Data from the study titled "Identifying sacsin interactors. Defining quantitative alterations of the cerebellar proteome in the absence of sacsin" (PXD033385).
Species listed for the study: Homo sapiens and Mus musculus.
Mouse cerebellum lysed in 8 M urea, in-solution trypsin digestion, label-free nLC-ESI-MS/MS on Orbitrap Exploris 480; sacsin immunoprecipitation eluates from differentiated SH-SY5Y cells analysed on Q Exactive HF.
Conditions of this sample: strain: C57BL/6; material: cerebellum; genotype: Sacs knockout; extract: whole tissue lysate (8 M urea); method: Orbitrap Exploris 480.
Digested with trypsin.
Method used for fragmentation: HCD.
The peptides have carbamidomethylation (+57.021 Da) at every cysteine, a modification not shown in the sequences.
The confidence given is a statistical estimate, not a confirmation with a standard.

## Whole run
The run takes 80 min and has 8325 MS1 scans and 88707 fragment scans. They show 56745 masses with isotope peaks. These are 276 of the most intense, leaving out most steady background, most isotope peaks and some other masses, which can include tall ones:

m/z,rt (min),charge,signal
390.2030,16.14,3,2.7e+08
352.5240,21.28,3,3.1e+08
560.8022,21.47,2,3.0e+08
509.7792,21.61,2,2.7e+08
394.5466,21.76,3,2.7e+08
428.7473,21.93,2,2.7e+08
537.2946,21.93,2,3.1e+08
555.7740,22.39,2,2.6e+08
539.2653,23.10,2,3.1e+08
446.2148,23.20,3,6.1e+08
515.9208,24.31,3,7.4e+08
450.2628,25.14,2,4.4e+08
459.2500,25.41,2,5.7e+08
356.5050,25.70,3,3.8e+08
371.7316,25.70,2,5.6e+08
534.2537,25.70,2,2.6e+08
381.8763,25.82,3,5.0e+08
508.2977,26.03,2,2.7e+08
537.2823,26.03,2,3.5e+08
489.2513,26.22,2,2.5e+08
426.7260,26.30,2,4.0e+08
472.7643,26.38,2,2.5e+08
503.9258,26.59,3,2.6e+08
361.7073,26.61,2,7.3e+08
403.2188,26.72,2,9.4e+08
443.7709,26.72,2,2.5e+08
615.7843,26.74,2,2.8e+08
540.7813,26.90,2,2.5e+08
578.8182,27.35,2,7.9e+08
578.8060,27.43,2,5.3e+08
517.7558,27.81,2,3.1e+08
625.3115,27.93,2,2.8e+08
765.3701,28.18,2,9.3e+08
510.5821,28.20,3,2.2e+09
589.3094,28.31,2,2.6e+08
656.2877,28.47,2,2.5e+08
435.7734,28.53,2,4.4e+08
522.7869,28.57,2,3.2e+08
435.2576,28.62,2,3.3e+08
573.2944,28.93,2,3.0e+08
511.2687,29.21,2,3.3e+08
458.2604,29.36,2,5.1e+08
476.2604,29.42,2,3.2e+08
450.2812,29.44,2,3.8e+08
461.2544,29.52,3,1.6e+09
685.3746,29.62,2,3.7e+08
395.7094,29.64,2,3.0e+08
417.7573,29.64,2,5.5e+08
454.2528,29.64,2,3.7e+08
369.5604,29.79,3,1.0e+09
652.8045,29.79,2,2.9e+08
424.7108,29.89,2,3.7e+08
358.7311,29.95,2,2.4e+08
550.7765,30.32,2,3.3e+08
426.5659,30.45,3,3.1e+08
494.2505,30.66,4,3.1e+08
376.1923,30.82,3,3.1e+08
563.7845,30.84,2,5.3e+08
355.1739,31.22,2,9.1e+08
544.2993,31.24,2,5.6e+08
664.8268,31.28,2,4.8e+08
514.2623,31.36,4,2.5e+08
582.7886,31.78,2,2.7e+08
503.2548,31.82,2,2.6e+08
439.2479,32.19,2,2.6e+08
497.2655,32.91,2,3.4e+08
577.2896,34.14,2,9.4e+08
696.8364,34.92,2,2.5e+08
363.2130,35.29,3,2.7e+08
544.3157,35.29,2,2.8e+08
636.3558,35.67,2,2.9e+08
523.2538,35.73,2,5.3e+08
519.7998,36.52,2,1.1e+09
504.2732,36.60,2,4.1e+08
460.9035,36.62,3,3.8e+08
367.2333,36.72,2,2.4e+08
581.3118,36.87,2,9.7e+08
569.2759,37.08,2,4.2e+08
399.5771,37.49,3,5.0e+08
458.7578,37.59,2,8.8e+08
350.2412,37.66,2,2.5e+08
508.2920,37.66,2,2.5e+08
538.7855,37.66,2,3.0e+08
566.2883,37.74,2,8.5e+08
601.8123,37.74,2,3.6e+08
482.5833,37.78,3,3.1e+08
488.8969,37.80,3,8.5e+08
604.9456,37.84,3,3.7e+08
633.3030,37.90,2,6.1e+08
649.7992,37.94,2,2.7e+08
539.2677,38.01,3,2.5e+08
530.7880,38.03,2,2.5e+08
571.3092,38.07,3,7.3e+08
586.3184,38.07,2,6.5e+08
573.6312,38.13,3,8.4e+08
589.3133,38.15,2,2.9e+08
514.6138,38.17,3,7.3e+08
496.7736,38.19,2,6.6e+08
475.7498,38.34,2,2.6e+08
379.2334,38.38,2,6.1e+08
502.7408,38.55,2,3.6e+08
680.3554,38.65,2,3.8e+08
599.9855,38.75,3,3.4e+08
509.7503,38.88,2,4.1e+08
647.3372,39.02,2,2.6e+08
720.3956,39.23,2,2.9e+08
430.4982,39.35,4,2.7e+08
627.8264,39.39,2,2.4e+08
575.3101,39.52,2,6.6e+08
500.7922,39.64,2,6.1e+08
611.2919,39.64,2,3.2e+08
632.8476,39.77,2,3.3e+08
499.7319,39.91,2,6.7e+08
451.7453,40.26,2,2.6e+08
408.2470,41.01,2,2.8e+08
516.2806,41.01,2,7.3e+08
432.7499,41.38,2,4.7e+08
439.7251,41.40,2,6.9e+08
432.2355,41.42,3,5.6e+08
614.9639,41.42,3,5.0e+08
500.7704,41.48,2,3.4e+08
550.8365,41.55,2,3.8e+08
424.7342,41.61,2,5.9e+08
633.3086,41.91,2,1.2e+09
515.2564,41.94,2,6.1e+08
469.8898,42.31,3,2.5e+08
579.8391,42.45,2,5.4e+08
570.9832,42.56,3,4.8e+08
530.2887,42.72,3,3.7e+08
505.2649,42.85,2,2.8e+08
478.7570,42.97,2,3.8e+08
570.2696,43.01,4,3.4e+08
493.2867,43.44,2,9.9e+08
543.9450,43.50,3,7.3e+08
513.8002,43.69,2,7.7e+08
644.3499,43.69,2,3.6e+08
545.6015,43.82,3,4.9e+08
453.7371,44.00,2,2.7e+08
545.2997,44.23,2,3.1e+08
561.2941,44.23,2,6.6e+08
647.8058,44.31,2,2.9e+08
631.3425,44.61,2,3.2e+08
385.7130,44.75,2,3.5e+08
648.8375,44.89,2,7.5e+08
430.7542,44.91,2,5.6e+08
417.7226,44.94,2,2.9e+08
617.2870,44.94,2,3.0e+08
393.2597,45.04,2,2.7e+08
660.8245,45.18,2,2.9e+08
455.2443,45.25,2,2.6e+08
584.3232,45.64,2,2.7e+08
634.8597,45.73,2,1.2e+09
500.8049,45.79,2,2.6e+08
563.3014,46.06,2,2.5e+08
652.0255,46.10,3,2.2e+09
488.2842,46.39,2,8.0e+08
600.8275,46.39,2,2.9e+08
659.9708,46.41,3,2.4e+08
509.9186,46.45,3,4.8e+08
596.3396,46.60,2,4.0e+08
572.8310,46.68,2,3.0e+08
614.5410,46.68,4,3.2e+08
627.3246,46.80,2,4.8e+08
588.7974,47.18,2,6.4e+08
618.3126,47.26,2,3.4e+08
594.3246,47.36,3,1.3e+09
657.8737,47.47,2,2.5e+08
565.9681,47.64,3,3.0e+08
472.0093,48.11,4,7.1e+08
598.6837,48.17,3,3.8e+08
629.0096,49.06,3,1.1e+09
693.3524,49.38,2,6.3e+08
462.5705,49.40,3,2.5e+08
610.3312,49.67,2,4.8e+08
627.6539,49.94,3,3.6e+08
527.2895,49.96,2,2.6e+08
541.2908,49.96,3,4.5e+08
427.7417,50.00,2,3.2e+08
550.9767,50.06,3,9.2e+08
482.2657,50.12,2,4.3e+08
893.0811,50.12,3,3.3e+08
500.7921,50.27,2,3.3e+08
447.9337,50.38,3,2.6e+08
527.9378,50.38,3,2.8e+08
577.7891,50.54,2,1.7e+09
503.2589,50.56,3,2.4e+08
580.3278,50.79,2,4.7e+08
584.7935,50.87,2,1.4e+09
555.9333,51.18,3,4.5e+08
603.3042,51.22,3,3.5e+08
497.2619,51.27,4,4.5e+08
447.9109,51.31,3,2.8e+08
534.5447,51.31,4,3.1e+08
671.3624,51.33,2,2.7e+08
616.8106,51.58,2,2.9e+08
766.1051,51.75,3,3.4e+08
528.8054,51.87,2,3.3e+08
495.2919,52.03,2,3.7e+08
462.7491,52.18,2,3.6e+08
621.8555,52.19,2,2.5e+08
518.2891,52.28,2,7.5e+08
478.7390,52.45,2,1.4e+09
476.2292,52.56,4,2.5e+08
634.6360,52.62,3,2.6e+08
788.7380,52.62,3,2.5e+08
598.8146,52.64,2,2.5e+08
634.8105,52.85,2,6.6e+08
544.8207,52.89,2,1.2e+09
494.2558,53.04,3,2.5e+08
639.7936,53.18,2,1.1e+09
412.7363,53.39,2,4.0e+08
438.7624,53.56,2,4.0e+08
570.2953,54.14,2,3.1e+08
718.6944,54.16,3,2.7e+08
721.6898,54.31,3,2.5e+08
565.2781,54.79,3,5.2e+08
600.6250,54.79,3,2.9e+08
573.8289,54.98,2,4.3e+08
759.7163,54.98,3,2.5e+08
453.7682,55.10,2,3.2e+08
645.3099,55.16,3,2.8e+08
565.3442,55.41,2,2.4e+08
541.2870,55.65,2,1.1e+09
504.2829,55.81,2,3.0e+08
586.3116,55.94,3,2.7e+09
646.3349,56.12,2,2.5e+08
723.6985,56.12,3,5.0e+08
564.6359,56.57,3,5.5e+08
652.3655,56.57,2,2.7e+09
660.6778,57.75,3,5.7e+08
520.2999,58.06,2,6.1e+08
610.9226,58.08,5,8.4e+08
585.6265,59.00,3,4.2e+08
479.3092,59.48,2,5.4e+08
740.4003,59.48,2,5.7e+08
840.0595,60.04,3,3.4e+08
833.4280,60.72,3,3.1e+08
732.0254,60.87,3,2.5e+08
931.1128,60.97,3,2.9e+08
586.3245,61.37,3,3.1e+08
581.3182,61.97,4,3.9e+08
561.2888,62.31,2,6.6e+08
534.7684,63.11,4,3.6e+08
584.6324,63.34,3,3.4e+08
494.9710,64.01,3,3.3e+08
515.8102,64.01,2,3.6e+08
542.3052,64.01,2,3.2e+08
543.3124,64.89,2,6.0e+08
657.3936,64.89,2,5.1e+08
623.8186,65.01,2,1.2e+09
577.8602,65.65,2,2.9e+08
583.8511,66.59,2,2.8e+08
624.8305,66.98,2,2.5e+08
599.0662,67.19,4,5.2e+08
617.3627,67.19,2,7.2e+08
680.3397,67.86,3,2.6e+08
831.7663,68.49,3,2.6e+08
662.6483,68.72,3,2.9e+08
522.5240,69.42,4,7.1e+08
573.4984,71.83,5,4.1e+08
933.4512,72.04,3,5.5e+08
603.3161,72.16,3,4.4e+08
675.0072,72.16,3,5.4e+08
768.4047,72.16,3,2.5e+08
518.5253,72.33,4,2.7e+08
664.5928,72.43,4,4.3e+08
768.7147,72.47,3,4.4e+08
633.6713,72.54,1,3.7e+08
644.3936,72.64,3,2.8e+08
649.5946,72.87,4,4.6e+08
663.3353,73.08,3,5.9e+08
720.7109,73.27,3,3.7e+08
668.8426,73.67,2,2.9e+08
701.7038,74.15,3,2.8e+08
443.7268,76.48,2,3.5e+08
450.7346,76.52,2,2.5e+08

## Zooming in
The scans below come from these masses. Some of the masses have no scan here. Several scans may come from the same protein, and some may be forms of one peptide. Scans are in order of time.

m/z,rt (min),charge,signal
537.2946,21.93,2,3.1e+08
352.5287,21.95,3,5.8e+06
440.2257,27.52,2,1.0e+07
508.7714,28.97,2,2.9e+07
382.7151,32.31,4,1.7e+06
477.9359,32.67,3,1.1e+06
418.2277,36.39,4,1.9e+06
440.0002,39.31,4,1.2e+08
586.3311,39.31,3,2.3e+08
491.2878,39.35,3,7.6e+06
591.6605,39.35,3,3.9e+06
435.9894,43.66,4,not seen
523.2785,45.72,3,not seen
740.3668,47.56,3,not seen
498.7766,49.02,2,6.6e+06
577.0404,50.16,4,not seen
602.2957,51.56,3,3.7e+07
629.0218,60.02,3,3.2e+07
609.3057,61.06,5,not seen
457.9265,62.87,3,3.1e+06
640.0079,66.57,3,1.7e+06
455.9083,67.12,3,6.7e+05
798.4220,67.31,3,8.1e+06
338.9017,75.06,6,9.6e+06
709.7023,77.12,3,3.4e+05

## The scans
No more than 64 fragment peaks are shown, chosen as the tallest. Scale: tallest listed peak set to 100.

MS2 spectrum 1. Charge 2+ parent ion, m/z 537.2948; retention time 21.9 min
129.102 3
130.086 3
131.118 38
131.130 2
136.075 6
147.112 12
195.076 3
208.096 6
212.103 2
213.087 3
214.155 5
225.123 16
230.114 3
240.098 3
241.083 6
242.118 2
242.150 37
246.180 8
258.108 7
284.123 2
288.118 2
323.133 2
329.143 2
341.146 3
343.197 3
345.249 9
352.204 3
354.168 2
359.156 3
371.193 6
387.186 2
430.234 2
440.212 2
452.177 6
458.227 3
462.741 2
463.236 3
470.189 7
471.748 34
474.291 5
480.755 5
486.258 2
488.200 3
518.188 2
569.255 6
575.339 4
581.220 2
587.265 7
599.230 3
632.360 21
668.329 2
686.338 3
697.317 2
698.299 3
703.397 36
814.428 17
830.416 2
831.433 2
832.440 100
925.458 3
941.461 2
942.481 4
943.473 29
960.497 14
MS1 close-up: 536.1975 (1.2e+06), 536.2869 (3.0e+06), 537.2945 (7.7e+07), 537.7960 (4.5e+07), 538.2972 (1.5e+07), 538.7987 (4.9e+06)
Best candidate: IQEAGTEVVK
Confidence: 0.99
Annotation:
ion	m/z
y1 +K	147.112
y2 +V	246.180
y3 +V	345.249
y4 +E	474.291
y5 +T	575.339
y6 +G	632.360
y7 +A	703.397
y7^2	352.204
y8 +E	832.440
y9 +Q	960.497
y9^2	480.755
b2 +IQ	242.150
b3 +E	371.193
y1-H2O	129.102
y1-NH3	130.086
y8-H2O	814.428
y9-H2O	942.481
y9-NH3	943.473
y9-H2O^2	471.748
b2-NH3	225.123
b3-NH3	354.168
a2	214.155
a3	343.197
internal-AGT-H2O	212.103
internal-AGT	230.114
internal-QE-H2O	240.098
internal-QE	258.108
internal-GTE	288.118
internal-QEA	329.143
internal-EAGT	359.156
internal-GTEV	387.186

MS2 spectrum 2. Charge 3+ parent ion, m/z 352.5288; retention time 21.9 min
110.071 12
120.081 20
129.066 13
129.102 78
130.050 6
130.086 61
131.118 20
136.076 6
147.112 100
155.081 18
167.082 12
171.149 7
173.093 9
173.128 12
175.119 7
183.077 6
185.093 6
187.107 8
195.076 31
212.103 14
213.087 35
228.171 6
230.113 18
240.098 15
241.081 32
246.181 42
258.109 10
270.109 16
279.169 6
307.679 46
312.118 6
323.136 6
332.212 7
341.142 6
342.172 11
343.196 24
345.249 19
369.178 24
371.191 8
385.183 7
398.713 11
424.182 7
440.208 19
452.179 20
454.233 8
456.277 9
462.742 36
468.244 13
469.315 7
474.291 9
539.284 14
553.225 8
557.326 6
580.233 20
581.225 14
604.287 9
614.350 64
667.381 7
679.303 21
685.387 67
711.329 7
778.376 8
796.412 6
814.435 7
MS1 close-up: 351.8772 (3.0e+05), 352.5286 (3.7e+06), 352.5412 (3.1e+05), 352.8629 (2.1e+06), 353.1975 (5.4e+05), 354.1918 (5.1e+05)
Against scan 1, this peptide measures about 18.01 Da lighter. Shared peaks include that scan's b3, y1, y2, y3 and y4. Moved by the same mass, divided by the ion's charge: that scan's y5 to 557.326, y6 to 614.350, y7 to 685.387, y7^2 to 343.196, y8 to 814.435.
Best candidate: IQEAGT[Dehydrated]EVVK
Confidence: 0.85
Annotation:
ion	m/z
y1 +K	147.112
y2 +V	246.181
y3 +V	345.249
y3^2	173.128
y4 +E	474.291
y5 +T[Dehydrated]	557.326
y5^2	279.169
y6 +G	614.350
y6^2	307.679
y7 +A	685.387
y7^2	343.196
y8 +E	814.435
b3 +IQE	371.191
b7	711.329
y1-H2O	129.102
y1-NH3	130.086
y2-H2O	228.171
y4-H2O	456.277
y7-H2O	667.381
y8-H2O	796.412
y8-H2O^2	398.713
y9-H2O^2	462.742
internal-AG	129.066
internal-T[Dehydrated]E-CO	185.093
internal-T[Dehydrated]E-H2O	195.076
internal-AGT[Dehydrated]	212.103
internal-T[Dehydrated]E	213.087
internal-QE-CO	230.113
internal-QE-H2O	240.098
internal-QE	258.109
internal-GT[Dehydrated]E	270.109
internal-EAGT[Dehydrated]	341.142
internal-GT[Dehydrated]EV	369.178

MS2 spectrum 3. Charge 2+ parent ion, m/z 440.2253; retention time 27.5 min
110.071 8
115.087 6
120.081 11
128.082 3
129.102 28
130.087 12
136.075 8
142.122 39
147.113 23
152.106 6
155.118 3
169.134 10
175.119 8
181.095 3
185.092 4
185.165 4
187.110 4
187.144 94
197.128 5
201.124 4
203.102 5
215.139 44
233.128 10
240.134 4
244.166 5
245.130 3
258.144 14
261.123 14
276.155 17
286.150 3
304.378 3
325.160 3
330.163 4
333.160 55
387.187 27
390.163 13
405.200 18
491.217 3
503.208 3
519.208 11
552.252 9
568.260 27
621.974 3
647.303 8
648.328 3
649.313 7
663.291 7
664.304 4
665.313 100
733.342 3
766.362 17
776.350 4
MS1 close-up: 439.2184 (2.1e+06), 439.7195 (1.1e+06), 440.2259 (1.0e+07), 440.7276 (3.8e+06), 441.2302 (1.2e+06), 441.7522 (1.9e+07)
Best candidate: ITP[Oxidation]FEEK
Confidence: 0.30
Annotation:
ion	m/z
y1 +K	147.113
y2 +E	276.155
y3 +E	405.200
y5 +P[Oxidation]F	665.313
y5^2	333.160
y6 +T	766.362
b2 +IT	215.139
b6	733.342
y1-H2O	129.102
y1-NH3	130.087
y2-H2O	258.144
y3-H2O	387.187
y5-H2O	647.303
b2-H2O	197.128
a2	187.144
internal-P[Oxidation]F-CO	233.128
internal-P[Oxidation]F	261.123
internal-P[Oxidation]FE	390.163
internal-TP[Oxidation]FE	491.217
internal-P[Oxidation]FEE	519.208
imm F	120.081

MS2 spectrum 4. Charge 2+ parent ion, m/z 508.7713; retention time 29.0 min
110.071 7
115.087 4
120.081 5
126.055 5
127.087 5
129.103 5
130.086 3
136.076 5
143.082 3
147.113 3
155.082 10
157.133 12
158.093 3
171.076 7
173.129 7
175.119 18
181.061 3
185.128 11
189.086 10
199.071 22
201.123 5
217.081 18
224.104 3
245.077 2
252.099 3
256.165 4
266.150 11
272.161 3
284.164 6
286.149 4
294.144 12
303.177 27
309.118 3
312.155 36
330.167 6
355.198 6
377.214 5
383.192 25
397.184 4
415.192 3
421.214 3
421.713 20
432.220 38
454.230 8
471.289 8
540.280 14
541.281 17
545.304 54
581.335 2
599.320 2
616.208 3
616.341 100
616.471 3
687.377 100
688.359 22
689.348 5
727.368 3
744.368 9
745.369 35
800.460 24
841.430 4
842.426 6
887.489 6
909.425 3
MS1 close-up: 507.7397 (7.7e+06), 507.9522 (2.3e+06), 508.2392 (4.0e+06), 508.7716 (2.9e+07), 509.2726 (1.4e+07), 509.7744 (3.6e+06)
Best candidate: ESLAAIEQR
Confidence: 0.99
Annotation:
ion	m/z
y1 +R	175.119
y2 +Q	303.177
y3 +E	432.220
y4 +I	545.304
y5 +A	616.341
y6 +A	687.377
y7 +L	800.460
y8 +S	887.489
b2 +ES	217.081
b3 +L	330.167
b8	842.426
y1-NH3	158.093
y2-NH3	286.149
y3-NH3	415.192
y5-NH3	599.320
b2-H2O	199.071
b3-H2O	312.155
b4-H2O	383.192
b5-H2O	454.230
a2	189.086
internal-AA-CO	115.087
internal-AA	143.082
internal-LA-CO	157.133
internal-SL-CO	173.129
internal-LA	185.128
internal-SL	201.123
internal-LAA	256.165
internal-SLA	272.161

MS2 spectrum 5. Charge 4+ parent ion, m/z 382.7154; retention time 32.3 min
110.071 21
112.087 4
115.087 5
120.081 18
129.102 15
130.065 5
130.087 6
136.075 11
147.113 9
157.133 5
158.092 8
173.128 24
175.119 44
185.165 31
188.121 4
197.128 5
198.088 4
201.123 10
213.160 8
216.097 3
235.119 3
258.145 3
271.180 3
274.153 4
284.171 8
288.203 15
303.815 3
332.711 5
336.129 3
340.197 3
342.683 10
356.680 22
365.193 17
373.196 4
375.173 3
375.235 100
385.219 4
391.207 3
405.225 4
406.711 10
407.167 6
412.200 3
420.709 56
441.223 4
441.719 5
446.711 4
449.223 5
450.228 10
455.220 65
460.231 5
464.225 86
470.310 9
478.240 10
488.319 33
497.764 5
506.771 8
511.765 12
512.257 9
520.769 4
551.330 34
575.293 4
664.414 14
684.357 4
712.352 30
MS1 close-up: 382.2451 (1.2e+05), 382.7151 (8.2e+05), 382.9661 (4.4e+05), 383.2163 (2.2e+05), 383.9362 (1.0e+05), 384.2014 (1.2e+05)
Best candidate: RFSSPHQSLLSIR
Confidence: 0.99
Annotation:
ion	m/z
y1 +R	175.119
y2 +I	288.203
y3 +S	375.235
y3^2	188.121
y4 +L	488.319
b3 +RFS	391.207
b4 +S	478.240
b5 +P	575.293
b6 +H	712.352
b6^2	356.680
b7^2 +Q	420.709
b8^2 +S	464.225
b9^2 +L	520.769
y1-NH3	158.092
y2-NH3	271.180
y4-H2O	470.310
b3-H2O	373.196
b4-H2O	460.231
b8-H2O^2	455.220
b9-H2O^2	511.765
b9-NH3^2	512.257
a6	684.357
internal-SL-CO	173.128
internal-QS-H2O	198.088
internal-SL	201.123
internal-QS	216.097
internal-PH	235.119
imm H	110.071
imm R-NH3	112.087
imm F	120.081

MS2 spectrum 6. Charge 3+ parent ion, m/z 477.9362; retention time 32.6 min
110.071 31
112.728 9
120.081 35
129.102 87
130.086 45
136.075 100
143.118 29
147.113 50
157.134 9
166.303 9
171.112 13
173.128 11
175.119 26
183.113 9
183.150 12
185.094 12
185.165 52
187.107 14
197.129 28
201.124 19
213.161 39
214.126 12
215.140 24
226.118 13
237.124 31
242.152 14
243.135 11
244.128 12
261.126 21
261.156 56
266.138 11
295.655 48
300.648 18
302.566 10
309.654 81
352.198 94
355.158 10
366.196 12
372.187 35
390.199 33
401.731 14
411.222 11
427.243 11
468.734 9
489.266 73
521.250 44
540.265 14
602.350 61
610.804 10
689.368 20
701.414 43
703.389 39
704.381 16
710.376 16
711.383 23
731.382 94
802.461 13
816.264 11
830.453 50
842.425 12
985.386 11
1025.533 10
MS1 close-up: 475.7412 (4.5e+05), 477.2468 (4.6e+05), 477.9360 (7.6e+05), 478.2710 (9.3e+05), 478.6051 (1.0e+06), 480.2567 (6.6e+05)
Best candidate: YNRSPIVLVENK
Confidence: 0.99
Annotation:
ion	m/z
y1 +K	147.113
y2 +N	261.156
y3 +E	390.199
y4 +V	489.266
y5 +L	602.350
y6 +V	701.414
b4	521.250
b4^2	261.126
b5^2 +P	309.654
b6 +I	731.382
b6^2	366.196
b7 +V	830.453
y1-H2O	129.102
y1-NH3	130.086
y2-NH3	244.128
y3-H2O	372.187
b5-H2O^2	300.648
a6	703.389
a7	802.461
internal-SP	185.094
internal-IV-CO	185.165
internal-IV	213.161
imm Y	136.075

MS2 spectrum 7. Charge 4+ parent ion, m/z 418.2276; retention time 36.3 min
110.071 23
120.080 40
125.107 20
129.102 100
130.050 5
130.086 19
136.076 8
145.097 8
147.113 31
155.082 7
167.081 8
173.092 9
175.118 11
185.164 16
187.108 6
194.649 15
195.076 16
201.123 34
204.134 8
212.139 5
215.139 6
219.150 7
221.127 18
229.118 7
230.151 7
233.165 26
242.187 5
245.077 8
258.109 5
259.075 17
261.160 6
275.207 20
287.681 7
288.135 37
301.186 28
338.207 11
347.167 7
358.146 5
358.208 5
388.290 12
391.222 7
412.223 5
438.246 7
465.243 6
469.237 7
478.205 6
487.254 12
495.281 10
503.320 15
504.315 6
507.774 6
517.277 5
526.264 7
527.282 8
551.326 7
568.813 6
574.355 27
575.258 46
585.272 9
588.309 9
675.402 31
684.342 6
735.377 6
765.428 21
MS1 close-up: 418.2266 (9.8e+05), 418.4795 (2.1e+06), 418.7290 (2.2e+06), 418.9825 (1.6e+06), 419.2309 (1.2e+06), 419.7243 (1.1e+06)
Best candidate: KDNTHPAEVTALGVSK picked at isotope +3
Confidence: 0.80
Annotation:
ion	m/z
y1 +K	147.113
y5	503.320
y6 +A	574.355
y6^2	287.681
y7 +T	675.402
y7^2	338.207
b6^2	347.167
y1-H2O	129.102
y1-NH3	130.086
y4-NH3^2	187.108
imm H	110.071

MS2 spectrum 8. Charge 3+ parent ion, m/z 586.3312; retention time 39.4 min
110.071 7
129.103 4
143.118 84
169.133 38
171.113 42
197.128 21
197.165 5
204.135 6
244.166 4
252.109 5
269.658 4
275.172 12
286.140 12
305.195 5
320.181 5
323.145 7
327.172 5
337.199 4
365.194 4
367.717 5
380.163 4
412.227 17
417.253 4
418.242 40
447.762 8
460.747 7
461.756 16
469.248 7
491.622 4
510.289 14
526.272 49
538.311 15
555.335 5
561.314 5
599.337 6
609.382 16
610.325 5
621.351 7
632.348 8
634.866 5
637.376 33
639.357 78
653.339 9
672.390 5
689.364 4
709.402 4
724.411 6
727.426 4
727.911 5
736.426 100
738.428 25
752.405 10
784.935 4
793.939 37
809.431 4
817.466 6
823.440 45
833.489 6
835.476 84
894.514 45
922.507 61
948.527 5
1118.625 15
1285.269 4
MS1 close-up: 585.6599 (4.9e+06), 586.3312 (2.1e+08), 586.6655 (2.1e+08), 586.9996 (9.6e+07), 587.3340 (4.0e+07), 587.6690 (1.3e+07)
Best candidate: GLDPARVNVPVIGGHAGK
Confidence: 0.99
Annotation:
ion	m/z
y2 +GK	204.135
y3 +A	275.172
y4 +H	412.227
y5 +G	469.248
y6 +G	526.272
y7 +I	639.357
y7^2	320.181
y8 +V	738.428
y9 +P	835.476
y9^2	418.242
y15^2	736.426
y16^2 +D	793.939
b2 +GL	171.113
b3 +D	286.140
b6 +PAR	610.325
b7 +V	709.402
b8 +N	823.440
b9 +V	922.507
b9^2	461.756
b10^2 +P	510.289
b11 +V	1118.625
y1-H2O	129.103
y15-NH3^2	727.911
y16-H2O^2	784.935
a2	143.118
a9	894.514
internal-VP-CO	169.133
internal-VP	197.128
internal-GGH	252.109
internal-GGHA	323.145
internal-IGGH	365.194
internal-PARVN	538.311
internal-PVIGGH	561.314
internal-PARVNV	637.376
imm H	110.071

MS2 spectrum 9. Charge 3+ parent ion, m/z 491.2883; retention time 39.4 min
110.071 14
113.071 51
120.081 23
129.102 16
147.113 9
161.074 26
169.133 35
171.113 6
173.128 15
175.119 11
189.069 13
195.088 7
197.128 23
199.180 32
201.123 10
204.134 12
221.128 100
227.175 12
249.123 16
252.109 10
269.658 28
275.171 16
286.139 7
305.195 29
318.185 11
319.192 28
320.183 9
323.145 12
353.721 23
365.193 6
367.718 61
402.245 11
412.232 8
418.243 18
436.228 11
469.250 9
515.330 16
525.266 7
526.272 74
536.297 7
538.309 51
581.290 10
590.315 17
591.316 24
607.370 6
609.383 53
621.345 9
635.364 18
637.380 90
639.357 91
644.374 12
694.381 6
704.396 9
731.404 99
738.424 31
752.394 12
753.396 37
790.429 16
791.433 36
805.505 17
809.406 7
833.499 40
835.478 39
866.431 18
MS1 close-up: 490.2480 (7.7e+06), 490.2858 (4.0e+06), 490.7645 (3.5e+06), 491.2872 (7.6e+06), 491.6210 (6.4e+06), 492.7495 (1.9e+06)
Relative to scan 8, this peptide measures about 285.13 Da lighter. The peaks in common include that scan's y4, y5, y6, y7, y7^2, y8, y9 and y9^2. Shifted by that mass, divided by the ion's charge: that scan's b8 to 538.309 (b5 here), b9 to 637.380 (b6 here), b9^2 to 319.192 (b6^2 here), b10^2 to 367.718 (b7^2 here), b11 to 833.499 (b8 here).
Best candidate: PARVNVPVIGGHAGK
Confidence: 0.99
Annotation:
ion	m/z
y1 +K	147.113
y2 +G	204.134
y3 +A	275.171
y4 +H	412.232
y5 +G	469.250
y6 +G	526.272
y7 +I	639.357
y7^2	320.183
y8 +V	738.424
y9 +P	835.478
y9^2	418.243
b5	538.309
b5^2	269.658
b6 +V	637.380
b6^2	319.192
b7^2 +P	367.718
b8 +V	833.499
y1-H2O	129.102
a6	609.383
a8	805.505
internal-GGH	252.109
internal-GGHA	323.145
internal-IGGH	365.193
imm H	110.071

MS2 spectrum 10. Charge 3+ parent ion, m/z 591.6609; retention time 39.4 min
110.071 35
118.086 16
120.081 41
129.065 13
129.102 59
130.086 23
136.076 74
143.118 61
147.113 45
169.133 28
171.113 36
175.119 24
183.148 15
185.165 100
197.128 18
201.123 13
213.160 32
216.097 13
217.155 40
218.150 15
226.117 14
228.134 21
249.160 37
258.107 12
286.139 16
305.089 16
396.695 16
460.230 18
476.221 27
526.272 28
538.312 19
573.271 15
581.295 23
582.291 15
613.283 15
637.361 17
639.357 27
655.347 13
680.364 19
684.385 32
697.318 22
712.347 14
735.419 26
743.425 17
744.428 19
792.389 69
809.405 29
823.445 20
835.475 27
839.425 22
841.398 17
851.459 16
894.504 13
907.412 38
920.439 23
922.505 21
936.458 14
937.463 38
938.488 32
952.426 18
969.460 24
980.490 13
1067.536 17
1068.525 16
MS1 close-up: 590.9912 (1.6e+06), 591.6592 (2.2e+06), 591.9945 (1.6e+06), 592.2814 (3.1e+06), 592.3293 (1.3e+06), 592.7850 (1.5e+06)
Best candidate: GLDPARVNVP[Oxidation]VIGGHAGK
Confidence: 0.25
Other possibilities: GLDP[Oxidation]ARVNVPVIGGHAGK (confidence 0.15)
Same sequence; the site is what is uncertain.
Annotation (best match):
ion	m/z
y1 +K	147.113
y6	526.272
y7 +I	639.357
y9 +P[Oxidation]V	851.459
y15^2	744.428
b2 +GL	171.113
b3 +D	286.139
b8	823.445
b9 +V	922.505
y1-H2O	129.102
y1-NH3	130.086
a2	143.118
internal-IGG	228.134
internal-PARVN	538.312
imm H	110.071

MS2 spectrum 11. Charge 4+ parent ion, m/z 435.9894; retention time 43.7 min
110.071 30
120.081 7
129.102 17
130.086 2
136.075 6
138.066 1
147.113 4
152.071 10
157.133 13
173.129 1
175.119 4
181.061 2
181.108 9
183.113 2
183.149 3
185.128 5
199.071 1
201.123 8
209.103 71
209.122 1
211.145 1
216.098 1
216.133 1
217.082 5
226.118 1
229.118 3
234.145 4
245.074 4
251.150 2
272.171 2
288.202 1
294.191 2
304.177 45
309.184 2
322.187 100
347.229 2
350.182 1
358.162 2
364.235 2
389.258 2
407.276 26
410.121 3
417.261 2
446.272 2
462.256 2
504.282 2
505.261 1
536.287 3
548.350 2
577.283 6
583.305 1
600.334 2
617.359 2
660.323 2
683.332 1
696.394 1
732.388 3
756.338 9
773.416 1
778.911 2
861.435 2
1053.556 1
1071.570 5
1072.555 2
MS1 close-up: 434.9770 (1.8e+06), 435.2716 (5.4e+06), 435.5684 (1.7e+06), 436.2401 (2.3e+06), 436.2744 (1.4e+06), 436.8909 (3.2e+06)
Best candidate: ALDEIKPLEDLDNKK
Confidence: 0.90
Annotation:
ion	m/z
y1 +K	147.113
y4 +DNK	504.282
y5 +L	617.359
y5^2	309.184
y6 +D	732.388
y7 +E	861.435
y9 +PL	1071.570
y9^2	536.287
y10^2 +K	600.334
y13^2 +DEI	778.911
b2 +AL	185.128
y1-H2O	129.102
y1-NH3	130.086
y9-H2O	1053.556
a2	157.133

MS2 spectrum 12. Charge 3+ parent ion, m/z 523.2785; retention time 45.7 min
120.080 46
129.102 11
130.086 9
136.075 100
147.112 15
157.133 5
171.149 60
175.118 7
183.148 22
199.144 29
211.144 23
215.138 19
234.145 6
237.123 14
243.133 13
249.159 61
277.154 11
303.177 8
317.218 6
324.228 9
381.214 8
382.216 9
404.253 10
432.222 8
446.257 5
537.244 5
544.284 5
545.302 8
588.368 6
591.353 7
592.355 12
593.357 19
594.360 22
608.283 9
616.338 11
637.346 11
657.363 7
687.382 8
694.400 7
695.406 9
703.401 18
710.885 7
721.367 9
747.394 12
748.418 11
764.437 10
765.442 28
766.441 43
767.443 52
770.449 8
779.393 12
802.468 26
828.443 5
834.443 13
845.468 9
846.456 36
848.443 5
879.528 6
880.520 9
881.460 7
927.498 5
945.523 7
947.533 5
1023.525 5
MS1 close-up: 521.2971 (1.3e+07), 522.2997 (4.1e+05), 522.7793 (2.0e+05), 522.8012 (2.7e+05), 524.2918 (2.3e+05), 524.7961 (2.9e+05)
Relative to scan 4, this peptide measures about 551.29 Da heavier. Recurring here: that scan's y1, y2, y3, y4, y5 and y6. Moved by the same mass: that scan's b3 to 881.460 (b7 here).
Best candidate: FFTRESLAAIEQR
Confidence: 0.90
Annotation:
ion	m/z
y1 +R	175.118
y2 +Q	303.177
y3 +E	432.222
y4 +I	545.302
y5 +A	616.338
y6 +A	687.382
y11^2	637.346
y12^2 +F	710.885
b7	881.460
b9 +AA	1023.525
imm F	120.080

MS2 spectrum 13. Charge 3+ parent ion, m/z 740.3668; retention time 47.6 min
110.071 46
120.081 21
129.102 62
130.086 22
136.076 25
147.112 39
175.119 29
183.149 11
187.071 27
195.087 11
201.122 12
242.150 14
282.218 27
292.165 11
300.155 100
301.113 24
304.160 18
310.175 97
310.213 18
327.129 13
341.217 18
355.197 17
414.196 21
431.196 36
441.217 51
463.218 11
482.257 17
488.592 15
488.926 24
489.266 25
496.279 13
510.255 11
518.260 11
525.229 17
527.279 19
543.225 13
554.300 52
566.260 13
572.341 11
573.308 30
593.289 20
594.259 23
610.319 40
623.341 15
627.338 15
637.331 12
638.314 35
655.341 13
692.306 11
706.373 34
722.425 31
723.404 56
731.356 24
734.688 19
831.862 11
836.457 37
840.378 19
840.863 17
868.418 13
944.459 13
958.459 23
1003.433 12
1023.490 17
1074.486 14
Best candidate: RVLGESGEMDALRIQMEER
Confidence: 0.60
Annotation:
ion	m/z
y1 +R	175.119
y2 +E	304.160
y5 +QME	692.306
y9^2	573.308
b10	1074.486
b17^2	958.459
y7-NH3	944.459
y18-NH3^2	1023.490
b2-NH3^2	120.081
parent-NH3^3	734.688

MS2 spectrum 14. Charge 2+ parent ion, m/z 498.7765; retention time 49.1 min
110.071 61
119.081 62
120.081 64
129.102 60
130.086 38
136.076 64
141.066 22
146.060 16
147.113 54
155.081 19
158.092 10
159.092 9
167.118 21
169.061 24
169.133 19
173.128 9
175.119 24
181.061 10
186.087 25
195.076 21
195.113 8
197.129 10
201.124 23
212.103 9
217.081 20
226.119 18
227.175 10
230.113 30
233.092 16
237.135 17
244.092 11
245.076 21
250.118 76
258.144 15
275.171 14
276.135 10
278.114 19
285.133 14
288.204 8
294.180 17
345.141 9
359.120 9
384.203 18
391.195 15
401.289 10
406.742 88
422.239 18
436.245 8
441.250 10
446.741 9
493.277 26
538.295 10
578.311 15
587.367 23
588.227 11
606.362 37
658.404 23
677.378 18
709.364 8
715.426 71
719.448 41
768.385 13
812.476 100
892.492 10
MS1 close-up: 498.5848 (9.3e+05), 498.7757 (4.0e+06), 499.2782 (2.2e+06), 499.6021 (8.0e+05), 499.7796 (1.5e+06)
Best candidate: NYLLAFQK
Confidence: 0.99
Annotation:
ion	m/z
y1 +K	147.113
y2 +Q	275.171
y3 +F	422.239
y4 +A	493.277
y5 +L	606.362
y6 +L	719.448
b2 +NY	278.114
b3 +L	391.195
y1-H2O	129.102
y1-NH3	130.086
y2-NH3	258.144
a2	250.118
imm F	120.081
imm Y	136.076

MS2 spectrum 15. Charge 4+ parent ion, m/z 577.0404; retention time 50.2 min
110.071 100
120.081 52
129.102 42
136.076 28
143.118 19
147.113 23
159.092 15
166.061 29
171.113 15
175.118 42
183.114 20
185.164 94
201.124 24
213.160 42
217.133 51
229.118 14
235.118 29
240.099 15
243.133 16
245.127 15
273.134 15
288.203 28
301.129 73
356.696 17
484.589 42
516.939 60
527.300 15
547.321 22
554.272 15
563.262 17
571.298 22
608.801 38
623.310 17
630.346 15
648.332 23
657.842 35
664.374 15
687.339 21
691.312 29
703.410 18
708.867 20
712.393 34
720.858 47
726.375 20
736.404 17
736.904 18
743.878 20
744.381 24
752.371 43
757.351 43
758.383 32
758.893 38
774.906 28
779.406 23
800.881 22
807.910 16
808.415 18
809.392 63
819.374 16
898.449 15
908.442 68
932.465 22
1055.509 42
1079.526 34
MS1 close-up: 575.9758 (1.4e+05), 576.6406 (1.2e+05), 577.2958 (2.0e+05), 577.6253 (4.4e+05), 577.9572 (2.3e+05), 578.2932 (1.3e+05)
Best candidate: YHIDLDPHFNDILGQHSRK
Confidence: 0.90
Annotation:
ion	m/z
y1 +K	147.113
y4 +HSR	527.300
y6 +GQ	712.393
y6^2	356.696
y11^2	657.842
y12^2 +H	726.375
y12^3	484.589
y13^2 +P	774.906
y13^3	516.939
b2 +YH	301.129
b6	757.351
y1-H2O	129.102
a2	273.134
imm H	110.071
imm F	120.081
imm Y	136.076

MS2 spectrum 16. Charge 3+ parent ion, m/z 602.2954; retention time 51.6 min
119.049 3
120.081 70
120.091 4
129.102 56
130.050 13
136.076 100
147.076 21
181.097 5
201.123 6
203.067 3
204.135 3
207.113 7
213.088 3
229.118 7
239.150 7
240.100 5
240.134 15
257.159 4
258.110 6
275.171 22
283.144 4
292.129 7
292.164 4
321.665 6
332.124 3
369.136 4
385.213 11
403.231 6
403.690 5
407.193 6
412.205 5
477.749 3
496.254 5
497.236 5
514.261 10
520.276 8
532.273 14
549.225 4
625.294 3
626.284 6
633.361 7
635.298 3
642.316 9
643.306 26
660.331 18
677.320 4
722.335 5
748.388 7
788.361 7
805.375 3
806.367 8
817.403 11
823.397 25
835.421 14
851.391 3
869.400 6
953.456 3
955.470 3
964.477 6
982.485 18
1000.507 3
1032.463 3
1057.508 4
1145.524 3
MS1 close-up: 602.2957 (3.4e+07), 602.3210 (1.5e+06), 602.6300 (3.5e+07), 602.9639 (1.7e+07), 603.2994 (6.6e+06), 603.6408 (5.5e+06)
Best candidate: YKDIIDSFYQEQKQ
Confidence: 0.98
Annotation:
ion	m/z
y1 +Q	147.076
y2 +K	275.171
y3 +Q	403.231
y4 +E	532.273
y5 +Q	660.331
y6 +Y	823.397
y6^2	412.205
y10^2	643.306
b2 +YK	292.164
b3 +D	407.193
b4 +I	520.276
b5 +I	633.361
b6 +D	748.388
b7 +S	835.421
b8 +F	982.485
y1-NH3	130.050
y2-H2O	257.159
y4-H2O	514.261
y5-H2O	642.316
y5-H2O^2	321.665
y6-H2O	805.375
y6-NH3	806.367
y6-NH3^2	403.690
b7-H2O	817.403
b8-H2O	964.477
internal-DI-CO	201.123
internal-DS	203.067
internal-DI	229.118
internal-QE-H2O	240.100
internal-QE	258.110
internal-YQ	292.129
imm F	120.081
imm Y	136.076

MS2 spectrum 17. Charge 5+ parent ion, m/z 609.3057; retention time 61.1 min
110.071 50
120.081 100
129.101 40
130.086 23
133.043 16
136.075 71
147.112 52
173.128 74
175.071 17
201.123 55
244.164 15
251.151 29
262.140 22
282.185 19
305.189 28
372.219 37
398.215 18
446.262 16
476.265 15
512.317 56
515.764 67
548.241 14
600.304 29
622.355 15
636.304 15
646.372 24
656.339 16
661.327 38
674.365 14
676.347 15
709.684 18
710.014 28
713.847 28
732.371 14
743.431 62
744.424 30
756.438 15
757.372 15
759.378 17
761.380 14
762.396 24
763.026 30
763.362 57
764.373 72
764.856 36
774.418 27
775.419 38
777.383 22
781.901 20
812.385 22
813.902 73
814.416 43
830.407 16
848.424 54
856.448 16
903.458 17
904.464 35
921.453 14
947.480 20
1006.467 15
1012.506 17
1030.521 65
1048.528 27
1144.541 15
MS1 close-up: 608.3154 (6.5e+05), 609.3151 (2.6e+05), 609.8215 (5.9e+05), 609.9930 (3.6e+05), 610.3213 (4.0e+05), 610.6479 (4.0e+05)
Best candidate: LRLEPFCTQRPYTVHQMFYEALDK
Confidence: 0.90
Annotation:
ion	m/z
y1 +K	147.112
y2 +D	262.140
y4 +AL	446.262
y9	1144.541
y17^3	709.684
y18^3 +C	763.026
b4	512.317
b5^2 +P	305.189
b6 +F	756.438
b16^3	676.347
y1-H2O	129.101
y1-NH3	130.086
parent^4	761.380
imm H	110.071
imm F	120.081
imm C(cam)	133.043
imm Y	136.075
y17^3+i	710.014
y18^3+i	763.362
Likely also present: RFDEILEASDGIMVAR (3+, m/z 607.98): y4 476.265, y6 646.372, b5 661.327, b6 774.418, y8 848.424, b7 903.458

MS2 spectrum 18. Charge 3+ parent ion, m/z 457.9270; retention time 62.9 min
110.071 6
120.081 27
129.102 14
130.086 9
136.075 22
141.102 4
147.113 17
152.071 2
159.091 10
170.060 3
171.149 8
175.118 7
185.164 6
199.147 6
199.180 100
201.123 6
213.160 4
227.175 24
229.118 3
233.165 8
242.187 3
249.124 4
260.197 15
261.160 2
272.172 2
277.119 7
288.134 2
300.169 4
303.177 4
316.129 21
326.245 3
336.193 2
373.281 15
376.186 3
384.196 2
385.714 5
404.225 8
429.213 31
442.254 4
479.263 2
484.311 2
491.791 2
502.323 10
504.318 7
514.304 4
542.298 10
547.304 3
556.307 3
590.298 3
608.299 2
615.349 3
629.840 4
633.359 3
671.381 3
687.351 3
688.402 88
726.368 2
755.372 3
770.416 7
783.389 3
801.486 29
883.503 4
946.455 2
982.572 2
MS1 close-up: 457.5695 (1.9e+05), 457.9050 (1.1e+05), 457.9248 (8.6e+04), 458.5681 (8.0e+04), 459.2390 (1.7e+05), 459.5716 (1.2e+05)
Best candidate: LFEVLHEPFLK
Confidence: 0.99
Annotation:
ion	m/z
y1 +K	147.113
y2 +L	260.197
y4 +PF	504.318
y5 +E	633.359
y6 +H	770.416
y6^2	385.714
y7 +L	883.503
y7^2	442.254
y8 +V	982.572
y8^2	491.791
y9^2 +E	556.307
y10^2 +F	629.840
b2 +LF	261.160
y1-H2O	129.102
y1-NH3	130.086
y2-H2O	242.187
y5-H2O	615.349
y9-H2O^2	547.304
a2	233.165
internal-FEV	376.186
internal-EVLH	479.263
imm H	110.071
imm F	120.081

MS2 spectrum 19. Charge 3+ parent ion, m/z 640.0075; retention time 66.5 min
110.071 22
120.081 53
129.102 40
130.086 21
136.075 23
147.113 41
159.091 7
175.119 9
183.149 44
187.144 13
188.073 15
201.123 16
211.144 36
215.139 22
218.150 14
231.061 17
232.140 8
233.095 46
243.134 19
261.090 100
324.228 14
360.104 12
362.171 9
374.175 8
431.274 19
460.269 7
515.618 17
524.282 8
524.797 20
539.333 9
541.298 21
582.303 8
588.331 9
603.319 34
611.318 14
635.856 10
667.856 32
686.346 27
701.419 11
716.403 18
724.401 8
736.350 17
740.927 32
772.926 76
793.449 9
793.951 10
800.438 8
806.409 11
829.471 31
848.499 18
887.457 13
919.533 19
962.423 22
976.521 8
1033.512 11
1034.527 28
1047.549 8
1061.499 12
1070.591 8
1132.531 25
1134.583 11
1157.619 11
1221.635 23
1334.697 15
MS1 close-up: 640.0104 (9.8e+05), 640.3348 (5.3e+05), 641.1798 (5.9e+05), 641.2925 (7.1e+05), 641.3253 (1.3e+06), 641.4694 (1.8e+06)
Best candidate: MELPIISSAM[Oxidation]LIGDQRK
Confidence: 0.99
Annotation:
ion	m/z
y1 +K	147.113
y3 +QR	431.274
y5 +GD	603.319
y6 +I	716.403
y8 +M[Oxidation]L	976.521
y9 +A	1047.549
y9^2	524.282
y10 +S	1134.583
y11 +S	1221.635
y11^2	611.318
y12 +I	1334.697
y12^2	667.856
y13^2 +I	724.401
y14^2 +P	772.926
y14^3	515.618
y15^2 +L	829.471
b2 +ME	261.090
b3 +L	374.175
y1-H2O	129.102
y1-NH3	130.086
y10-CH4SO	1070.591
y11-CH4SO	1157.619
y12-CH4SO^2	635.856
y14-CH4SO^2	740.927
a2	233.095
internal-LPI	324.228

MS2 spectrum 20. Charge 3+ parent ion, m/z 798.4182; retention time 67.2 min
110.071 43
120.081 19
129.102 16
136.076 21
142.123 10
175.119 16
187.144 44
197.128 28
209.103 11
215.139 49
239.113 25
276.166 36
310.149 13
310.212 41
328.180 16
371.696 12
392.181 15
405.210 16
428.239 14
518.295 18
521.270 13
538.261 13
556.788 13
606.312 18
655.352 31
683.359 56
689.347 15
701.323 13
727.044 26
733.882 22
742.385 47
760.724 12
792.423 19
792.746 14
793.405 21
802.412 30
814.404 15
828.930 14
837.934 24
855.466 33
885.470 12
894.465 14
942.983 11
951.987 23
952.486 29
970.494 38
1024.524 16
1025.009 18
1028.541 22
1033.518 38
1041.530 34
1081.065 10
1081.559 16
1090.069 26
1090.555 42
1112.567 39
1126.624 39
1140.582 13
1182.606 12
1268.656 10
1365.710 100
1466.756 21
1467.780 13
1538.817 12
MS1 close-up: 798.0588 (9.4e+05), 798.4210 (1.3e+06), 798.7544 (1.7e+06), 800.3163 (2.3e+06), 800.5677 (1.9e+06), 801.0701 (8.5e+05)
Best candidate: LTLYDIAHTPGVAADLSHIETR
Confidence: 0.99
Annotation:
ion	m/z
y1 +R	175.119
y2 +T	276.166
y3 +E	405.210
y4 +I	518.295
y5 +H	655.352
y5^2	328.180
y6 +S	742.385
y6^2	371.696
y7 +L	855.466
y7^2	428.239
y8 +D	970.494
y9 +A	1041.530
y9^2	521.270
y10 +A	1112.567
y10^2	556.788
y12 +GV	1268.656
y13 +P	1365.710
y13^2	683.359
y14 +T	1466.756
y14^2	733.882
y15^2 +H	802.412
y16^2 +A	837.934
y17^2 +I	894.465
y18^2 +D	951.987
y19^2 +Y	1033.518
y19^3	689.347
y20^2 +L	1090.069
y20^3	727.044
y21^2 +T	1140.582
y21^3	760.724
b2 +LT	215.139
b5 +LYD	606.312
b9	1028.541
b11 +PG	1182.606
y8-H2O	952.486
y15-H2O^2	793.405
y16-H2O^2	828.930
y17-H2O^2	885.470
y18-H2O^2	942.983
y19-NH3^2	1025.009
y20-H2O^2	1081.065
b2-H2O	197.128
b3-H2O	310.212
a2	187.144
parent-H2O^3	792.423
parent-NH3^3	792.746
internal-AH	209.103
internal-HT	239.113
internal-AHT	310.149
internal-LYD	392.181
imm H	110.071
imm Y	136.076
y20-H2O^2+i	1081.559

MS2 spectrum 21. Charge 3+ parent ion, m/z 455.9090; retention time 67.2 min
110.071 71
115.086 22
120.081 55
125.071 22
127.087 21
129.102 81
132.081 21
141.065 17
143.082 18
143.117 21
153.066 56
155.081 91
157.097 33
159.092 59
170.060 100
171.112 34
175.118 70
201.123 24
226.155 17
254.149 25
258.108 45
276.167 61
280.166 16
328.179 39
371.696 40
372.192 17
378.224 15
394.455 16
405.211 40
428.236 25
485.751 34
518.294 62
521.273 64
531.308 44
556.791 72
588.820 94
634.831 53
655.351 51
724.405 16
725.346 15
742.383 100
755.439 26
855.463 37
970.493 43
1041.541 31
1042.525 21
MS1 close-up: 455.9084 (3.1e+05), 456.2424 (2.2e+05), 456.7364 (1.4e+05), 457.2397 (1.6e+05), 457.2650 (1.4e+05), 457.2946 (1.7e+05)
Compared with scan 20, this peptide measures about 1027.53 Da lighter. The peaks in common include scan 20's y6, y6^2, y7, y7^2, y8, y9, y9^2 and y10^2. Shifted by that mass: that scan's b11 to 155.081 (b2 here).
Best candidate: PGVAADLSHIETR
Confidence: 0.99
Annotation:
ion	m/z
y1 +R	175.118
y2 +T	276.167
y3 +E	405.211
y4 +I	518.294
y5 +H	655.351
y5^2	328.179
y6 +S	742.383
y6^2	371.696
y7 +L	855.463
y7^2	428.236
y8 +D	970.493
y8^2	485.751
y9 +A	1041.541
y9^2	521.273
y10^2 +A	556.791
y12^2 +GV	634.831
b2 +PG	155.081
b3 +V	254.149
y6-NH3	725.346
a2	127.087
a3	226.155
internal-AA-CO	115.086
internal-GV-CO	129.102
internal-AA	143.082
internal-VA-CO	143.117
internal-GV	157.097
internal-VA	171.112
internal-LS	201.123
internal-AAD	258.108
imm H	110.071

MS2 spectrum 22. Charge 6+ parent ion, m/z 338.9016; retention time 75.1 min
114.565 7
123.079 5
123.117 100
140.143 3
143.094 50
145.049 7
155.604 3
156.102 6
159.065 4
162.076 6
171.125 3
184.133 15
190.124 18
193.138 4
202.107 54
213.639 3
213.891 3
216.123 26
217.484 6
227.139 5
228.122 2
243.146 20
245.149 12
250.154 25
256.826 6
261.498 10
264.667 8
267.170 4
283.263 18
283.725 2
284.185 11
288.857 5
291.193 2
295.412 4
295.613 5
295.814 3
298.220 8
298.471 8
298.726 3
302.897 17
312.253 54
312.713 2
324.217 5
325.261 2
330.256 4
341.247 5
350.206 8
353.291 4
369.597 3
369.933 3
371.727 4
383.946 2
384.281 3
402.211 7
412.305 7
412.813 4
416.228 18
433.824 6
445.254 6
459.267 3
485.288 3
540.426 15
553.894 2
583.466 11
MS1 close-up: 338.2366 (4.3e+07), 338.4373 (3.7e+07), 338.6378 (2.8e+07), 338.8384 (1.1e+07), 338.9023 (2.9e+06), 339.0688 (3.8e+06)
Best candidate: not identified

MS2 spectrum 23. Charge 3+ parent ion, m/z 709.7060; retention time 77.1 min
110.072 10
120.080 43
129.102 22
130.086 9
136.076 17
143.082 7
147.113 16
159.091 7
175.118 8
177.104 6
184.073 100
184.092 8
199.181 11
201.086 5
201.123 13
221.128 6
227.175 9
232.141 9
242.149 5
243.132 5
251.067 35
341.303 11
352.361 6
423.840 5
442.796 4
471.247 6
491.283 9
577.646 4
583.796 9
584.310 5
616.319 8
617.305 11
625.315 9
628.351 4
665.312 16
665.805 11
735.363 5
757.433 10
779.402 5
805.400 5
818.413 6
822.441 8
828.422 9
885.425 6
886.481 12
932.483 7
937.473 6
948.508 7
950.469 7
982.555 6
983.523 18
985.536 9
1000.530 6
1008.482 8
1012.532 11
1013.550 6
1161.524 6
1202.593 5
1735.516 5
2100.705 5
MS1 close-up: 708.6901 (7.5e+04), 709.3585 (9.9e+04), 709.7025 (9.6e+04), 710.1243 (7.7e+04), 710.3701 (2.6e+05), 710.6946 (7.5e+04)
Best candidate: no peptide assigned

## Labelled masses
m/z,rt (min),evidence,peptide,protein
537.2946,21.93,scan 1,IQEAGTEVVK,Mdh2
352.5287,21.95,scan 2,IQEAGT[Dehydrated]EVVK,Mdh2
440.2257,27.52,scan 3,ITP[Oxidation]FEEK (only a guess),"Mdh2, if the peptide is right"
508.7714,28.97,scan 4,ESLAAIEQR,Scn2a (or a close relative)
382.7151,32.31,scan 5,RFSSPHQSLLSIR,Scn2a
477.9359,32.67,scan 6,YNRSPIVLVENK,Ptar1
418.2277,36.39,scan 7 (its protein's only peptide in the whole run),KDNTHPAEVTALGVSK picked at isotope +3 (uncertain),"Wdfy3, if the peptide is right (rests on one peptide)"
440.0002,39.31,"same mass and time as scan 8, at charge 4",GLDPARVNVPVIGGHAGK,Mdh2
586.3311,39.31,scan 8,GLDPARVNVPVIGGHAGK,Mdh2
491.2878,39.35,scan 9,PARVNVPVIGGHAGK,Mdh2
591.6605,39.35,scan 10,GLDPARVNVP[Oxidation]VIGGHAGK (only a guess),"Mdh2, if the peptide is right"
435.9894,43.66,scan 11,ALDEIKPLEDLDNKK,Scn2a (or a close relative)
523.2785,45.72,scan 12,FFTRESLAAIEQR,Scn2a
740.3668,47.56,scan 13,RVLGESGEMDALRIQMEER (uncertain),"Scn2a (or a close relative), if the peptide is right"
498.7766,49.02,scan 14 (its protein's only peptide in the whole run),NYLLAFQK,Wdfy3 (rests on one peptide)
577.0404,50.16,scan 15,YHIDLDPHFNDILGQHSRK,Csnk2a2
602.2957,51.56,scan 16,YKDIIDSFYQEQKQ,Acsbg1
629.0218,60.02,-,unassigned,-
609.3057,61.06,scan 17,LRLEPFCTQRPYTVHQMFYEALDK,Acsbg1
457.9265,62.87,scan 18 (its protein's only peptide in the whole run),LFEVLHEPFLK,Ercc1 (rests on one peptide)
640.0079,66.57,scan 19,MELPIISSAM[Oxidation]LIGDQRK,Acsbg1
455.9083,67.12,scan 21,PGVAADLSHIETR,Mdh2
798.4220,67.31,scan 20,LTLYDIAHTPGVAADLSHIETR,Mdh2
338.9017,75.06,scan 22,unassigned,-
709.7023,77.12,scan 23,unassigned,-

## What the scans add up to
- Scans 1, 2, 8, 9, 20 and 21: 5 peptides of Malate dehydrogenase, mitochondrial (Mdh2, P08249). These scans cover residues 53-74, 186-203 and 230-239 of its 338 residues. Scans 3 and 10 may belong here too.
- Scans 4, 5, 11 and 12: 4 peptides of Sodium channel protein type 2 subunit alpha (Scn2a, B1AWN6). These scans cover residues 16-28, 551-563 and 1036-1050 of its 2006 residues. 2 of the peptides could also come from a close relative. Scan 13 may belong here too.
- Scans 16, 17 and 19: 3 peptides of Long-chain-fatty-acid--CoA ligase ACSBG1 (Acsbg1, Q99PU5). These scans cover residues 89-112, 586-602 and 708-721 of its 721 residues.